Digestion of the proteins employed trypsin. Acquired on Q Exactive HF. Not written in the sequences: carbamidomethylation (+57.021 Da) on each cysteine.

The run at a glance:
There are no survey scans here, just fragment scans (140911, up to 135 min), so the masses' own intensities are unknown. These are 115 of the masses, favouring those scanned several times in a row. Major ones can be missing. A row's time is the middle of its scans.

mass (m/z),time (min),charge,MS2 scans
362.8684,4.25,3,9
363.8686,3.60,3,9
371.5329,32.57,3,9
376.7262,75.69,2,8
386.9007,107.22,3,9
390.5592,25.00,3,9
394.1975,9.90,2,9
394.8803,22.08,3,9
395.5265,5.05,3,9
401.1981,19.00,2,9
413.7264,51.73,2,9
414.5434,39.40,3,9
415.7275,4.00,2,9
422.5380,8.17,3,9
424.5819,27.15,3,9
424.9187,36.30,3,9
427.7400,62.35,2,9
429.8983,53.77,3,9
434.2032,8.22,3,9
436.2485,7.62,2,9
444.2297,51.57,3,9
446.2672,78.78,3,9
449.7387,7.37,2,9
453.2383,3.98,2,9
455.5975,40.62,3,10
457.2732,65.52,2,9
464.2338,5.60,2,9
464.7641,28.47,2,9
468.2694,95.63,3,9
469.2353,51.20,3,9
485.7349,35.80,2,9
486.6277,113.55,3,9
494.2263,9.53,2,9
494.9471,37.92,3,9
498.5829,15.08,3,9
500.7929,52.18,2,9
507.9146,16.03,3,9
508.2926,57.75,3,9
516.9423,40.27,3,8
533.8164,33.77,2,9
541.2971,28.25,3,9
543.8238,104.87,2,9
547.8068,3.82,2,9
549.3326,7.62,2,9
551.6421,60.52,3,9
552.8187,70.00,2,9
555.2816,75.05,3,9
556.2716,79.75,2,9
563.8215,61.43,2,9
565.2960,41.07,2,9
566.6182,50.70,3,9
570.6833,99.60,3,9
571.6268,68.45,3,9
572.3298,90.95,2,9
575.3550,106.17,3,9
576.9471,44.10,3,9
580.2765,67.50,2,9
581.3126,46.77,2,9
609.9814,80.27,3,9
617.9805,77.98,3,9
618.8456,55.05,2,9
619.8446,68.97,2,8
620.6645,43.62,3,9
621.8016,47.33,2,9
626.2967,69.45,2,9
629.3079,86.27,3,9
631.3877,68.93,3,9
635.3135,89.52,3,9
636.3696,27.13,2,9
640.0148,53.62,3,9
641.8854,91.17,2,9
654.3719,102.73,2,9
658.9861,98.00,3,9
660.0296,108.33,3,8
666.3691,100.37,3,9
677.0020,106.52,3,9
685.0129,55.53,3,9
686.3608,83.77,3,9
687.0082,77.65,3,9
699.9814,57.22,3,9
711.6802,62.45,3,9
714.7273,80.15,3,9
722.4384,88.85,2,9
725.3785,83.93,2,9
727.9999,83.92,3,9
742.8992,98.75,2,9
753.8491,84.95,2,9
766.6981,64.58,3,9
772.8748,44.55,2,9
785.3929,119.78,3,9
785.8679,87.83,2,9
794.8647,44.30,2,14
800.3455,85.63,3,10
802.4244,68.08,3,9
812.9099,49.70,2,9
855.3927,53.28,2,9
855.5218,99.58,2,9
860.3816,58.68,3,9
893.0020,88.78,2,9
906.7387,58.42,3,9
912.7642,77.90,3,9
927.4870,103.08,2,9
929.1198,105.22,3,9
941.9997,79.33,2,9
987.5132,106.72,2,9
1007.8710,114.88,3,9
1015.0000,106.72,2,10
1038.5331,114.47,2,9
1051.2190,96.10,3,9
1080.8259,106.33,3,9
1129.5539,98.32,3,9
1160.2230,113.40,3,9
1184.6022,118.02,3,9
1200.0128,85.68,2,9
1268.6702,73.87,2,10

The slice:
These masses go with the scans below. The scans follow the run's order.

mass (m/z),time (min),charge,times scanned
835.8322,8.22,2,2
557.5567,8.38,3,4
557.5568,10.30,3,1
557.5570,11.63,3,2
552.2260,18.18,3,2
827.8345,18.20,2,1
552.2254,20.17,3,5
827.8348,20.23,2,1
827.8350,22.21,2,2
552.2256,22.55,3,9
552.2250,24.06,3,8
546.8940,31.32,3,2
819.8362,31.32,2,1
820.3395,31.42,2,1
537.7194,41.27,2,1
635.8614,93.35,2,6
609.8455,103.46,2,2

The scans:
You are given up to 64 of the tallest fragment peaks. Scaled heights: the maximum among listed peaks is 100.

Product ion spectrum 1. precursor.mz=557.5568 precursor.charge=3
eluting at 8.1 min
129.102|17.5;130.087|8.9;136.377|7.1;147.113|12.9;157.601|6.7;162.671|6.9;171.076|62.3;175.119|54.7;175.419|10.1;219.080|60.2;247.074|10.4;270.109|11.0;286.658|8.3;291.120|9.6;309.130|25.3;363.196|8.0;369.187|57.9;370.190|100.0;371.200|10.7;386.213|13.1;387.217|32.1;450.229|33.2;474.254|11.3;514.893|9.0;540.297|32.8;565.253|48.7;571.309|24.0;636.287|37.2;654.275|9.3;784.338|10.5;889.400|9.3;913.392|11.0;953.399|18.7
Suggested sequence: DMGNHVSM(ox)M(ox)ADSTSR (good, 95%)
Matched peaks: 175.12 [y1], 219.08 [a2], 247.07 [b2], 309.13 [int(GNH)], 363.20 [y3], 450.23 [y4], 565.25 [y5], 636.29 [y6], 654.28 [b6], 953.40 [y9-CH4SO]

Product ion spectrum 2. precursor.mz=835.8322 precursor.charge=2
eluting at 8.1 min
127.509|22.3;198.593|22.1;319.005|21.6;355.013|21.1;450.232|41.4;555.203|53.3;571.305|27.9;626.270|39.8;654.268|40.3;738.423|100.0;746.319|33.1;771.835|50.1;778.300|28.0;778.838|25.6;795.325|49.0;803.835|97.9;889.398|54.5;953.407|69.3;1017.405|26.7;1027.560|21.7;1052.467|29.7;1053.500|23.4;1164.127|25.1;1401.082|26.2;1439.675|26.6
Suggested sequence: DMGNHVSM(ox)M(ox)ADSTSR (tentative, 60%)
Matched peaks: 450.23 [y4], 555.20 [b5], 626.27 [a6], 654.27 [b6], 803.84 [precursor-CH4SO++], 1017.41 [y9], 1052.47 [y10-CH4SO]

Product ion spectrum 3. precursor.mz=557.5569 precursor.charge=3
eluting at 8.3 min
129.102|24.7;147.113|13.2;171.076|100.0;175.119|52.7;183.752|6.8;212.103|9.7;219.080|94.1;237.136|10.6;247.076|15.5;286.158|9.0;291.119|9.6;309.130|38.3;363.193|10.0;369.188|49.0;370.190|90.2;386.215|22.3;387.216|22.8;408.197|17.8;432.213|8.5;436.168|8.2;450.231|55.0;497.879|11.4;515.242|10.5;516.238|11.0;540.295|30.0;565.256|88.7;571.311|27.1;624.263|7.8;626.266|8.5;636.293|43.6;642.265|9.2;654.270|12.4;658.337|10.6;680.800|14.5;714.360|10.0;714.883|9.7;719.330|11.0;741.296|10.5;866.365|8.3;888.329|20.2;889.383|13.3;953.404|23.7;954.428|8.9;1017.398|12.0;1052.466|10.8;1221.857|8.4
The same precursor as scan 1 and at about the same time. The peaks in common include scan 1's b2, b6, y1, y3, y4, y5 and y6.
Suggested sequence: DMGNHVSM(ox)M(ox)ADSTSR (firm, 99%)
Matched peaks: 175.12 [y1], 219.08 [a2], 247.08 [b2], 309.13 [int(GNH)], 363.19 [y3], 408.20 [int(GNHV)], 432.21 [y4-H2O], 450.23 [y4], 565.26 [y5], 626.27 [a6], 636.29 [y6], 654.27 [b6], 719.33 [y7-CH4SO], 741.30 [b7], 866.37 [y8-CH4SO], 888.33 [b8], 953.40 [y9-CH4SO], 1017.40 [y9], 1052.47 [y10-CH4SO]

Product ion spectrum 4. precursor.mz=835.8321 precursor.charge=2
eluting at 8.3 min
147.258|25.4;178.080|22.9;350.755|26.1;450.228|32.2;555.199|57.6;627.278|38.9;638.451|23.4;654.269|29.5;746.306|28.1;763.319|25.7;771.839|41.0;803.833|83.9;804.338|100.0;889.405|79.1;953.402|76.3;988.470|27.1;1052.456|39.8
Suggested sequence: DMGNHVSM(ox)M(ox)ADSTSR (good, 90%)
Matched peaks: 450.23 [y4], 555.20 [b5], 627.28 [y11++], 654.27 [b6], 803.83 [precursor-CH4SO++], 804.34 [precursor-CH4SO++ M+1], 953.40 [y9-CH4SO]

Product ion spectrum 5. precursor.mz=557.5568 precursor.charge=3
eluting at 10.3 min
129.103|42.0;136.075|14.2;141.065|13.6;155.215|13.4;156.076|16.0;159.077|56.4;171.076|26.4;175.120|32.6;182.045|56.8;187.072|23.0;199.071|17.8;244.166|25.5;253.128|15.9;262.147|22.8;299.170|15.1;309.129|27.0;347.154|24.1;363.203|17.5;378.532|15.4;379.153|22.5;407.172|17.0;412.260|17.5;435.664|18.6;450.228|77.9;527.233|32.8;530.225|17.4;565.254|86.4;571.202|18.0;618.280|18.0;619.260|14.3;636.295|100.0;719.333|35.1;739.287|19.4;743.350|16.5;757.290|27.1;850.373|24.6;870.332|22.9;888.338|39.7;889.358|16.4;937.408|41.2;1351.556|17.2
The same precursor as scan 1, but 2 min later. A modification may sit on another residue here, which would move the fragments between the two sites. Shared peaks include scan 1's y1, y3, y4, y5 and y6.
Suggested sequence: DM(ox)GNHVSMM(ox)ADSTSR (good, 95%)
Matched peaks: 159.08 [int(AD-CO)], 175.12 [y1], 187.07 [int(AD)], 199.07 [b2-CH4SO], 262.15 [y2], 309.13 [int(GNH)], 363.20 [y3], 379.15 [b7++], 435.66 [b8-H2O++], 450.23 [y4], 565.25 [y5], 571.20 [b5], 618.28 [y6-H2O], 619.26 [y11++], 636.30 [y6], 719.33 [y7-CH4SO], 739.29 [b7-H2O], 757.29 [b7], 850.37 [y8-CH4SO], 870.33 [b8-H2O], 888.34 [b8], 937.41 [y9-CH4SO], 1351.56 [y12]

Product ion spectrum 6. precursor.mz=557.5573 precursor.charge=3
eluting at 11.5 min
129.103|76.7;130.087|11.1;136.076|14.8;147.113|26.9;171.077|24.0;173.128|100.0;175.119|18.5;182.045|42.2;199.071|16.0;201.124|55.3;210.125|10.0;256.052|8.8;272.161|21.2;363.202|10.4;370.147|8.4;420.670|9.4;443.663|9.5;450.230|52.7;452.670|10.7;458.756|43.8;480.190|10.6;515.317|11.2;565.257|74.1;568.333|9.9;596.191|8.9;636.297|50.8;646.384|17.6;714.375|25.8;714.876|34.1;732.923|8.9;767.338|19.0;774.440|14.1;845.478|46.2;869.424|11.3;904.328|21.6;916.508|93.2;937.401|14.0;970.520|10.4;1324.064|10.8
The same precursor as scan 3, but 3 min later. A modification may sit on another residue here, which would move the fragments between the two sites. The peaks in common include that scan's y1, y3, y4, y5 and y6.
Suggested sequence: DM(ox)GNHVSM(ox)MADSTSR (good, 90%)
Matched peaks: 175.12 [y1], 199.07 [b2-CH4SO], 363.20 [y3], 370.15 [b7-H2O++], 443.66 [b8-H2O++], 450.23 [y4], 452.67 [b8++], 565.26 [y5], 636.30 [y6], 767.34 [y7], 904.33 [b8], 937.40 [y9-CH4SO]

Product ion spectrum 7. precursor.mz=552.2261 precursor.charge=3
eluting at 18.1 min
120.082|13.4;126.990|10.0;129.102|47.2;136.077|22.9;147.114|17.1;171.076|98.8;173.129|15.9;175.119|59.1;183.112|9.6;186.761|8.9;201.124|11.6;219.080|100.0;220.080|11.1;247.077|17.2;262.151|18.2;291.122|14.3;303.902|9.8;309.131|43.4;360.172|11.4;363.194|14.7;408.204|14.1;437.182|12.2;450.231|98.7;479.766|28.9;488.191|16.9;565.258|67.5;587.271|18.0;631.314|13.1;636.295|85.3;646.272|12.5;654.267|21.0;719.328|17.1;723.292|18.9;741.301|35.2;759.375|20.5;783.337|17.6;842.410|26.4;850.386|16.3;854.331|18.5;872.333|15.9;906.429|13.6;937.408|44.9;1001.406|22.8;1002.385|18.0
Against scan 1, the neutral mass is about 15.99 Da lighter. Recurring here: scan 1's b2, b6, y1, y3, y4, y5 and y6.
Suggested sequence: DMGNHVSMM(ox)ADSTSR (firm, 99%)
Matched peaks: 175.12 [y1], 219.08 [a2], 247.08 [b2], 262.15 [y2], 309.13 [int(GNH)], 363.19 [y3], 450.23 [y4], 565.26 [y5], 636.30 [y6], 654.27 [b6], 719.33 [y7-CH4SO], 723.29 [b7-H2O], 741.30 [b7], 783.34 [y7], 854.33 [b8-H2O], 872.33 [b8], 937.41 [y9-CH4SO], 1001.41 [y9]

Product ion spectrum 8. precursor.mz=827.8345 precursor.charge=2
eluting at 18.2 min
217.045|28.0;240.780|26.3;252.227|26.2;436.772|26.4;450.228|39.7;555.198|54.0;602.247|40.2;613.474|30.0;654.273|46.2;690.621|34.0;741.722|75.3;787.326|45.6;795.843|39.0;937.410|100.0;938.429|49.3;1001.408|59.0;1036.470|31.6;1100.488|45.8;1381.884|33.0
Suggested sequence: DMGNHVSMM(ox)ADSTSR (speculative, 30%); else DMGNHVSM(ox)MADSTSR (speculative, 25%)
Positional isomers that this scan does not fully resolve.
Matched peaks under the best match: 450.23 [y4], 555.20 [b5], 654.27 [b6], 795.84 [precursor-CH4SO++], 937.41 [y9-CH4SO], 1001.41 [y9], 1100.49 [y10]

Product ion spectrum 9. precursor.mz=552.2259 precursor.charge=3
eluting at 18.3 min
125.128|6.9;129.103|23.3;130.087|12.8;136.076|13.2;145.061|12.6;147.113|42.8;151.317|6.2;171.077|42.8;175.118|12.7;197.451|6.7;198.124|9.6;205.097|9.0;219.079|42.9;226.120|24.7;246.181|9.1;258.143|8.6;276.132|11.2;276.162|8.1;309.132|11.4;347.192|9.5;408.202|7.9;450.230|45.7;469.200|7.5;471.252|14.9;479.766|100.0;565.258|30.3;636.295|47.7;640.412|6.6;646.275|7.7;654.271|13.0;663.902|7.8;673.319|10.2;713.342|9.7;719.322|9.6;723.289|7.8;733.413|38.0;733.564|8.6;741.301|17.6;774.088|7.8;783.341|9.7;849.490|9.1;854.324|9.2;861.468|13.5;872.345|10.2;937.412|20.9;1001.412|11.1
Same precursor as scan 7 and at about the same time. The peaks in common include scan 7's b7, b8, y1, y4, y5, y6, y7 and y9.
Suggested sequence: DMGNHVSMM(ox)ADSTSR (firm, 98%)
Matched peaks: 175.12 [y1], 219.08 [a2], 309.13 [int(GNH)], 408.20 [int(GNHV)], 450.23 [y4], 565.26 [y5], 636.30 [y6], 654.27 [b6], 723.29 [b7-H2O], 741.30 [b7], 783.34 [y7], 854.32 [b8-H2O], 872.35 [b8], 937.41 [y9-CH4SO], 1001.41 [y9]

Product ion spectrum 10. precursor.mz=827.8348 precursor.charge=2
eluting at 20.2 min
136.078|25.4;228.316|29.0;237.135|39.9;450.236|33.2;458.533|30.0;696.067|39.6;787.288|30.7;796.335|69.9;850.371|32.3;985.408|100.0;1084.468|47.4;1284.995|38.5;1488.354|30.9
Suggested sequence: DM(ox)GNHVSMMADSTSR (tentative, 60%)
Matched peaks: 450.24 [y4], 985.41 [y9], 1084.47 [y10]

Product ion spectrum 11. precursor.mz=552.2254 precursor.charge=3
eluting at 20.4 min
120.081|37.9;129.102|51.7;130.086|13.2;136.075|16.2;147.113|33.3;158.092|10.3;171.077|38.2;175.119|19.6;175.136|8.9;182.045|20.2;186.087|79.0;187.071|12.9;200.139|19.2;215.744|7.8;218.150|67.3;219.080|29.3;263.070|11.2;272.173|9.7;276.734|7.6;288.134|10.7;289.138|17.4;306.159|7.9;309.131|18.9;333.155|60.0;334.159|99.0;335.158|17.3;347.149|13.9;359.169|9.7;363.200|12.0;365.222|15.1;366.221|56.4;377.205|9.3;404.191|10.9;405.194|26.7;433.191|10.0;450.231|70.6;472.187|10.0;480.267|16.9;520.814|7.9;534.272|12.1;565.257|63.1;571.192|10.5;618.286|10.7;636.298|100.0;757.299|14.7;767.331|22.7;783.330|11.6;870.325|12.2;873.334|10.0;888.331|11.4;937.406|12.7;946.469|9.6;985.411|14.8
Same precursor as scan 9, but 2 min later. A modification may sit on another residue here, which would move the fragments between the two sites. Shared peaks include that scan's y1, y4, y5 and y6.
Suggested sequence: DM(ox)GNHVSMMADSTSR (firm, 99%)
Matched peaks: 158.09 [y1-NH3], 175.12 [y1], 263.07 [b2], 309.13 [int(GNH)], 363.20 [y3], 450.23 [y4], 565.26 [y5], 571.19 [b5], 618.29 [y6-H2O], 636.30 [y6], 757.30 [b7], 767.33 [y7], 870.33 [b8-H2O], 888.33 [b8], 985.41 [y9]

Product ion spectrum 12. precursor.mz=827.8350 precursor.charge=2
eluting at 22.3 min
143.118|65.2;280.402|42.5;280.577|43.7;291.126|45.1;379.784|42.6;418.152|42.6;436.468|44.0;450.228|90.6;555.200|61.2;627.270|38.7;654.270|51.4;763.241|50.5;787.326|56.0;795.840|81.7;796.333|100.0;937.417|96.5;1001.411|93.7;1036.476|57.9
Suggested sequence: DMGNHVSMM(ox)ADSTSR (speculative, 30%); else DMGNHVSM(ox)MADSTSR (speculative, 30%)
Positional isomers that this scan does not fully resolve.
Matched peaks under the best match: 450.23 [y4], 555.20 [b5], 654.27 [b6], 795.84 [precursor-CH4SO++], 1001.41 [y9], 1036.48 [y10-CH4SO]

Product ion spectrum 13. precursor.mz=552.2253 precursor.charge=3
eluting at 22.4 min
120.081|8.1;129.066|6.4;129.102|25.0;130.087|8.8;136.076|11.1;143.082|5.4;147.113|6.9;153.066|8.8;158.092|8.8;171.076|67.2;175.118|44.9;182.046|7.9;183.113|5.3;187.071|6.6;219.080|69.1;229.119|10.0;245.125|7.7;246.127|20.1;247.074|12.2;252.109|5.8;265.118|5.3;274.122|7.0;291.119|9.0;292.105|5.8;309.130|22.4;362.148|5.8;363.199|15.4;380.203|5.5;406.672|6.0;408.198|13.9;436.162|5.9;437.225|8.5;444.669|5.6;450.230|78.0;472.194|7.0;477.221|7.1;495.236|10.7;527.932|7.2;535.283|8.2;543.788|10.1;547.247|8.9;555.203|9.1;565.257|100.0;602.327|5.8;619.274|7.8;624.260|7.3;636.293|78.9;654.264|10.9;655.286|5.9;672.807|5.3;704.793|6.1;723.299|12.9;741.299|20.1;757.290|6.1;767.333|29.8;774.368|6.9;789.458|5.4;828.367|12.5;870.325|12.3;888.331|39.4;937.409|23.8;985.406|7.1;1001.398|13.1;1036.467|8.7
Same precursor as scan 11, but 2 min later. A modification may sit on another residue here, which would move the fragments between the two sites. The peaks in common include scan 11's b8, y1, y3, y4, y5, y6 and y7.
Suggested sequence: DMGNHVSM(ox)MADSTSR (firm, 99%)
Matched peaks: 158.09 [y1-NH3], 175.12 [y1], 187.07 [int(AD)], 219.08 [a2], 245.13 [y2-NH3], 247.07 [b2], 252.11 [int(NH)], 274.12 [y5-H2O++], 309.13 [int(GNH)], 362.15 [b7-H2O++], 363.20 [y3], 408.20 [int(GNHV)], 436.16 [b8-NH3++], 444.67 [b8++], 450.23 [y4], 547.25 [y5-H2O], 555.20 [b5], 565.26 [y5], 619.27 [y11++], 636.29 [y6], 654.26 [b6], 704.79 [y13++], 741.30 [b7], 767.33 [y7], 870.33 [b8-H2O], 888.33 [b8], 1001.40 [y9], 1036.47 [y10-CH4SO]

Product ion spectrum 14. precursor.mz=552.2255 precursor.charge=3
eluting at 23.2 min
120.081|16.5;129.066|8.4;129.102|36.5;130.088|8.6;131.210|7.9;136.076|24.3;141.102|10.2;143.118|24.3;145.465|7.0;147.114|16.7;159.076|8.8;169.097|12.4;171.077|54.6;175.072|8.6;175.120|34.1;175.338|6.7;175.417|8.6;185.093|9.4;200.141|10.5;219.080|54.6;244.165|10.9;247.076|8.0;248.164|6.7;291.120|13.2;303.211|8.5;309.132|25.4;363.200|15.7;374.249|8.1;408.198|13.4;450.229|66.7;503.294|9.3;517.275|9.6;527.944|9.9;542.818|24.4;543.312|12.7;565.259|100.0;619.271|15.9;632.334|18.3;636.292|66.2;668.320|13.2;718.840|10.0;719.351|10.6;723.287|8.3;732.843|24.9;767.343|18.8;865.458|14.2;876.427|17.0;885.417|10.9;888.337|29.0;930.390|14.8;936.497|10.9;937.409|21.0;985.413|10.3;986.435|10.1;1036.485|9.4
Same precursor as scan 11, but 3 min later. A modification may sit on another residue here, which would move the fragments between the two sites. The peaks in common include scan 11's b8, y1, y3, y4, y5, y6 and y7.
Suggested sequence: DMGNHVSM(ox)MADSTSR (firm, 98%)
Matched peaks: 175.12 [y1], 219.08 [a2], 247.08 [b2], 309.13 [int(GNH)], 363.20 [y3], 408.20 [int(GNHV)], 450.23 [y4], 565.26 [y5], 619.27 [y11++], 636.29 [y6], 723.29 [b7-H2O], 767.34 [y7], 888.34 [b8], 937.41 [y9-CH4SO]

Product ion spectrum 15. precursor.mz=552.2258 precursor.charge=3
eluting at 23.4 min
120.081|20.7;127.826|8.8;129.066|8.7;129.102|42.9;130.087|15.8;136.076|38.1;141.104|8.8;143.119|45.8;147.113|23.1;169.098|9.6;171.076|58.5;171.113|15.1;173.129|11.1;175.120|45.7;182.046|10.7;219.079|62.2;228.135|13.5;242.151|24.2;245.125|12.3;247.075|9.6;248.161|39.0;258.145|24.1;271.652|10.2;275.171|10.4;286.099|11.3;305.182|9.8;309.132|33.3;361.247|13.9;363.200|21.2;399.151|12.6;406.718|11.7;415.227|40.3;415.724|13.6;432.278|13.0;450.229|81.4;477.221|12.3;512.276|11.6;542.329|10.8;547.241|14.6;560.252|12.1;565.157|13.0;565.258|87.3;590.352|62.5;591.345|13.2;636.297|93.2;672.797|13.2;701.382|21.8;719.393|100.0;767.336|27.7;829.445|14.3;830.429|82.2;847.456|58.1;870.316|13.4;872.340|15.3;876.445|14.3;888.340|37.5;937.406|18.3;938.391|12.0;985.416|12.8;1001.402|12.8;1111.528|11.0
The same precursor as scan 9, but 5 min later. A modification may sit on another residue here, which would move the fragments between the two sites. Shared peaks include that scan's y1, y4, y5, y6 and y9.
Suggested sequence: DMGNHVSM(ox)MADSTSR (fair, 70%); else DM(ox)GNHVSMMADSTSR (speculative, 25%); else DMGNHVSMM(ox)ADSTSR (speculative, 5%)
Positional isomers that this scan does not fully resolve.
Matched peaks under the best match: 175.12 [y1], 219.08 [a2], 245.13 [y2-NH3], 247.08 [b2], 309.13 [int(GNH)], 363.20 [y3], 450.23 [y4], 547.24 [y5-H2O], 565.26 [y5], 636.30 [y6], 767.34 [y7], 870.32 [b8-H2O], 888.34 [b8], 937.41 [y9-CH4SO], 1001.40 [y9]

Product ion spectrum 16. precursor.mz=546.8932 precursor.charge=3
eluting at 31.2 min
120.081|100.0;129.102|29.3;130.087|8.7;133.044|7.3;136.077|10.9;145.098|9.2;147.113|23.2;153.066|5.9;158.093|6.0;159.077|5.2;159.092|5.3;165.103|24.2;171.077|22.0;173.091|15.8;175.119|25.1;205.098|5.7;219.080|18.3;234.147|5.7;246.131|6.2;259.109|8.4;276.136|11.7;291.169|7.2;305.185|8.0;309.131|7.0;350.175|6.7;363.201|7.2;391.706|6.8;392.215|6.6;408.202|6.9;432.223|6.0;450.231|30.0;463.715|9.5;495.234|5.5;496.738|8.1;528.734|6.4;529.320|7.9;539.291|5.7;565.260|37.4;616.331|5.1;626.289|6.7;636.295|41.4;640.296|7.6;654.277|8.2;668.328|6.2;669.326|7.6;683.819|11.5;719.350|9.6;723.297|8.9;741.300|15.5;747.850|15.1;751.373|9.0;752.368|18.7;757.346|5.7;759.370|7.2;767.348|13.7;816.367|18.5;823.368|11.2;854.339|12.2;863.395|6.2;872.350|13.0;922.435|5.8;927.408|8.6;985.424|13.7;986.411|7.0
Relative to scan 13, the neutral mass is about 16.00 Da lighter. The peaks in common include that scan's b6, b7, y1, y3, y4, y5, y6 and y7. Shifted by that mass: that scan's b8 to 872.35, y9 to 985.42.
Suggested sequence: DMGNHVSMMADSTSR (firm, 99%)
Matched peaks: 158.09 [y1-NH3], 175.12 [y1], 219.08 [a2], 309.13 [int(GNH)], 363.20 [y3], 408.20 [int(GNHV)], 432.22 [y4-H2O], 450.23 [y4], 565.26 [y5], 636.30 [y6], 654.28 [b6], 723.30 [b7-H2O], 741.30 [b7], 767.35 [y7], 854.34 [b8-H2O], 872.35 [b8], 985.42 [y9]

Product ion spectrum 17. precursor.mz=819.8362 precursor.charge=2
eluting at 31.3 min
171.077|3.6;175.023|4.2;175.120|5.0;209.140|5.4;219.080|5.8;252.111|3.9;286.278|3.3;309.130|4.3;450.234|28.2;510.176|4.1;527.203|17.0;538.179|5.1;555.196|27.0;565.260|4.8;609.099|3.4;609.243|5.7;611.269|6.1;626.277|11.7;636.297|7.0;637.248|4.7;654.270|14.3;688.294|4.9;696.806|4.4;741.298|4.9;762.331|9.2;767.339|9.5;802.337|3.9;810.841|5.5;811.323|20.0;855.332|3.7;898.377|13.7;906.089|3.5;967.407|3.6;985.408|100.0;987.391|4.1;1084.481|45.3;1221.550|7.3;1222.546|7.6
Same neutral mass as scan 16, in a different charge state and at about the same time. Recurring here: scan 16's b6, b7, y1, y4, y5, y6, y7 and y9.
Suggested sequence: DMGNHVSMMADSTSR (firm, 99%)
Matched peaks: 175.12 [y1], 219.08 [a2], 252.11 [int(NH)], 309.13 [int(GNH)], 450.23 [y4], 527.20 [a5], 538.18 [b5-NH3], 555.20 [b5], 565.26 [y5], 611.27 [y11++], 626.28 [a6], 636.30 [y6], 637.25 [b6-NH3], 654.27 [b6], 688.29 [y13-NH3++], 696.81 [y13++], 741.30 [b7], 762.33 [y14++], 767.34 [y7], 810.84 [precursor-H2O++], 811.32 [precursor-NH3++], 898.38 [y8], 967.41 [y9-H2O], 985.41 [y9], 1084.48 [y10], 1221.55 [y11], 1222.55 [y11 M+1]

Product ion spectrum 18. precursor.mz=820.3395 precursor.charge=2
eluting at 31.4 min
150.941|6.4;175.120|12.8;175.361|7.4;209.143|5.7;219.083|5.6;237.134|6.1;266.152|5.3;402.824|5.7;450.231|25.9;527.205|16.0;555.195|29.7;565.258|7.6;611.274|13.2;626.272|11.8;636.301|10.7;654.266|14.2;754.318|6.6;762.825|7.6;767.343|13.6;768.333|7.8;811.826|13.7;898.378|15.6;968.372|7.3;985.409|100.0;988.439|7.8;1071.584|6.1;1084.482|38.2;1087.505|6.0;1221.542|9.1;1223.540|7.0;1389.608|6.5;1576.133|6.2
Suggested sequence: DMGNHVSMMADSTSR picked at isotope +1 (firm, 99%)
Matched peaks: 175.12 [y1], 209.14 [int(HV-CO)], 219.08 [a2], 237.13 [int(HV)], 450.23 [y4], 527.21 [a5], 555.20 [b5], 565.26 [y5], 611.27 [y11++], 626.27 [a6], 636.30 [y6], 654.27 [b6], 767.34 [y7], 898.38 [y8], 968.37 [y9-NH3], 985.41 [y9], 1084.48 [y10], 1221.54 [y11]

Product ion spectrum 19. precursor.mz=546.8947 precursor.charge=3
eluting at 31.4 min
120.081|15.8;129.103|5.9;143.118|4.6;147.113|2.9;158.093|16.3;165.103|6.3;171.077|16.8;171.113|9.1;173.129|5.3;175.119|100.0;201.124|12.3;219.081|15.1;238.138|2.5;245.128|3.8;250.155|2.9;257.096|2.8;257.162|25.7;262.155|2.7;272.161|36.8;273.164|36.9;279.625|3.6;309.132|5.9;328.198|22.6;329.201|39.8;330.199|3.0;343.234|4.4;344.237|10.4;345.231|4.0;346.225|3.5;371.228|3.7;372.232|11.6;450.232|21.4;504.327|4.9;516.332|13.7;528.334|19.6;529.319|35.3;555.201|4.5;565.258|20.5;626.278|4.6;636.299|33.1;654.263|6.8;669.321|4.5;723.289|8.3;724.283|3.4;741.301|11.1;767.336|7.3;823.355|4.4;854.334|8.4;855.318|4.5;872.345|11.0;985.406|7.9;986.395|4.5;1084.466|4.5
Same neutral mass as scan 17, at another charge and at about the same time. Recurring here: scan 17's b7, y1, y4, y5, y6, y7, y9 and y10.
Suggested sequence: DMGNHVSMMADSTSR (firm, 99%)
Matched peaks: 158.09 [y1-NH3], 175.12 [y1], 219.08 [a2], 245.13 [y2-NH3], 262.16 [y2], 309.13 [int(GNH)], 450.23 [y4], 555.20 [b5], 565.26 [y5], 636.30 [y6], 654.26 [b6], 723.29 [b7-H2O], 724.28 [b7-NH3], 741.30 [b7], 767.34 [y7], 854.33 [b8-H2O], 855.32 [b8-NH3], 872.35 [b8], 985.41 [y9], 1084.47 [y10]

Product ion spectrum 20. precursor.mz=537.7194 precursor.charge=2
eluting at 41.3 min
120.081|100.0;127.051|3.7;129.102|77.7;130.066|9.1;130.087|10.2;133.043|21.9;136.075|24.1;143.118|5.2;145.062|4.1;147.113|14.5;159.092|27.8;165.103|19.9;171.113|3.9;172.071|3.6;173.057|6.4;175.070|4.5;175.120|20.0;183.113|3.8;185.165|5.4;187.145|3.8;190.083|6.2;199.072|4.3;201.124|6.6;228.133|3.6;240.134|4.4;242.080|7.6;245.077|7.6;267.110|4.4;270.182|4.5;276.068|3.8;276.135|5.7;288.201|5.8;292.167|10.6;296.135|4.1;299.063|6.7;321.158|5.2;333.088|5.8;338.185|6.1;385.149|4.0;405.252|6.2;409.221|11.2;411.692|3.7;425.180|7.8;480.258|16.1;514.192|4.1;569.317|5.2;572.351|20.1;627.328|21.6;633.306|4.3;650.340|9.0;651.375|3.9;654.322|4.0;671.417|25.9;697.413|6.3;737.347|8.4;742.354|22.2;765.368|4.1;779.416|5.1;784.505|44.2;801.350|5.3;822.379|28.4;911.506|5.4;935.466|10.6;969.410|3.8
Suggested sequence: DGCDFAAYR (firm, 99%)
Matched peaks: 120.08 [imm(F)], 133.04 [imm(C(cam))], 136.08 [imm(Y)], 145.06 [a2], 173.06 [b2], 175.12 [y1], 321.16 [y2-NH3], 333.09 [b3], 338.19 [y2], 409.22 [y3], 480.26 [y4], 627.33 [y5], 742.35 [y6]

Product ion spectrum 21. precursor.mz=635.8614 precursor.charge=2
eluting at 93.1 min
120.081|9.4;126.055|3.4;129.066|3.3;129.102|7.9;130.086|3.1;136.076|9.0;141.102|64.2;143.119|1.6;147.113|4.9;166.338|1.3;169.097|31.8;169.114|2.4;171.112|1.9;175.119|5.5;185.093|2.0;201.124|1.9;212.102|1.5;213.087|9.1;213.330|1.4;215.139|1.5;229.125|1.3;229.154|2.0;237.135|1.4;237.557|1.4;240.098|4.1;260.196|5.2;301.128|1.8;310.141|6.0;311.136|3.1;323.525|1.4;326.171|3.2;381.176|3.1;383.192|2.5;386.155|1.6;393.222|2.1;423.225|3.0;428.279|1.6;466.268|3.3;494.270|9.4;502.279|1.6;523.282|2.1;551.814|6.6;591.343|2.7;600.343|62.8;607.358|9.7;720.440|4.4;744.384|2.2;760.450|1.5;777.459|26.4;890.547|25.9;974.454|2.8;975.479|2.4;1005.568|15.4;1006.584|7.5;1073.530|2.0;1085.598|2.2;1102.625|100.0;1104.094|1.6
Suggested sequence: APPDLGLITFAR (firm, 99%)
Matched peaks: 120.08 [imm(F)], 141.10 [a2], 143.12 [int(LG-CO)], 169.10 [b2], 171.11 [int(LG)], 175.12 [y1], 185.09 [int(PD-CO)], 213.09 [int(PD)], 215.14 [int(IT)], 229.13 [y2-NH3], 310.14 [int(PPD)], 326.17 [int(PDL)], 381.18 [b4], 383.19 [int(PDLG)], 393.22 [y3], 423.23 [int(PPDL)], 551.81 [y10++], 591.34 [y11-H2O++], 600.34 [y11++], 607.36 [y5], 720.44 [y6], 777.46 [b8], 890.55 [y8], 1005.57 [y9], 1085.60 [y10-NH3], 1102.63 [y10]

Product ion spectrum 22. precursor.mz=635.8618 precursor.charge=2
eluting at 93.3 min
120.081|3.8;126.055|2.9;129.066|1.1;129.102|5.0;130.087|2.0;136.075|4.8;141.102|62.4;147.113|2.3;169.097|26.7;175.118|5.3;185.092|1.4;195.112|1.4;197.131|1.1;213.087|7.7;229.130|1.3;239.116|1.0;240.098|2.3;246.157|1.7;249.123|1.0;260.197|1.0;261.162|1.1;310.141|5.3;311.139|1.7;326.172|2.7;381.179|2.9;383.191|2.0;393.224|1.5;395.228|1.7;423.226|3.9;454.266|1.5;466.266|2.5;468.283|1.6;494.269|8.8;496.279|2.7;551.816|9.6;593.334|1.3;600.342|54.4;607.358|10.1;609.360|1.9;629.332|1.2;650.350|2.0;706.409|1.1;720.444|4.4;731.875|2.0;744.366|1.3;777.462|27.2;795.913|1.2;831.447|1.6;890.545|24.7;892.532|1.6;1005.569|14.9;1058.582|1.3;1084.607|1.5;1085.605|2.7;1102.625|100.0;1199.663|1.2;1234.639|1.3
Same precursor as scan 21 and at about the same time. The peaks in common include scan 21's y3, y5, y6, y8, y9, y10, y10++ and y11++.
Suggested sequence: APPDLGLITFAR (firm, 99%)
Matched peaks: 120.08 [imm(F)], 141.10 [a2], 169.10 [b2], 175.12 [y1], 185.09 [int(PD-CO)], 195.11 [int(PP)], 213.09 [int(PD)], 229.13 [y2-NH3], 246.16 [y2], 249.12 [int(TF)], 310.14 [int(PPD)], 326.17 [int(PDL)], 381.18 [b4], 383.19 [int(PDLG)], 393.22 [y3], 423.23 [int(PPDL)], 466.27 [a5], 494.27 [b5], 496.28 [int(PDLGL)], 551.82 [y10++], 600.34 [y11++], 607.36 [y5], 609.36 [int(PDLGLI)], 720.44 [y6], 777.46 [b8], 890.55 [y8], 1005.57 [y9], 1084.61 [y10-H2O], 1085.61 [y10-NH3], 1102.63 [y10], 1199.66 [y11]

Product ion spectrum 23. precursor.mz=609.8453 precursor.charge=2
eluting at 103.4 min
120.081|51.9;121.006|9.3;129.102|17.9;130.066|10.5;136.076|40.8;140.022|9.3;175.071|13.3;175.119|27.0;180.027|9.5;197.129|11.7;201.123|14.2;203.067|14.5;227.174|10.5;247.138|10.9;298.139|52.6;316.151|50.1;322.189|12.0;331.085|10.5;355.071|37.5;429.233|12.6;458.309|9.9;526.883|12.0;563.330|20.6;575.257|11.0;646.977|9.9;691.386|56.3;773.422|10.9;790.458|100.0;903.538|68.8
Suggested sequence: DSLLVQQLFR (firm, 99%)
Matched peaks: 120.08 [imm(F)], 175.07 [a2], 175.12 [y1], 201.12 [int(SL)], 203.07 [b2], 227.17 [int(LL)], 298.14 [b3-H2O], 316.15 [b3], 322.19 [y2], 429.23 [b4], 563.33 [y4], 691.39 [y5], 773.42 [y6-NH3], 790.46 [y6], 903.54 [y7]

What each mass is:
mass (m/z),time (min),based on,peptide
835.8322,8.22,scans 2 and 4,DMGNHVSM(ox)M(ox)ADSTSR
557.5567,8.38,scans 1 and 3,DMGNHVSM(ox)M(ox)ADSTSR
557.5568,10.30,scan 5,DM(ox)GNHVSMM(ox)ADSTSR
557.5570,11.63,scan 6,DM(ox)GNHVSM(ox)MADSTSR
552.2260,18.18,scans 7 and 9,DMGNHVSMM(ox)ADSTSR
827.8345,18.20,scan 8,DMGNHVSMM(ox)ADSTSR (only a guess)
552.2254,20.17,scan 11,DM(ox)GNHVSMMADSTSR
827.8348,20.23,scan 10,DM(ox)GNHVSMMADSTSR (uncertain)
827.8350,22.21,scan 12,DMGNHVSMM(ox)ADSTSR (only a guess)
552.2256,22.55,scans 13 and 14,DMGNHVSM(ox)MADSTSR
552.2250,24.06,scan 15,DMGNHVSM(ox)MADSTSR (site uncertain)
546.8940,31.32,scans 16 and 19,DMGNHVSMMADSTSR
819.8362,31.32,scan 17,DMGNHVSMMADSTSR
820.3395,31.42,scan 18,DMGNHVSMMADSTSR picked at isotope +1
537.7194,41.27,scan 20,DGCDFAAYR
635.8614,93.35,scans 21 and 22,APPDLGLITFAR
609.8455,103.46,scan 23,DSLLVQQLFR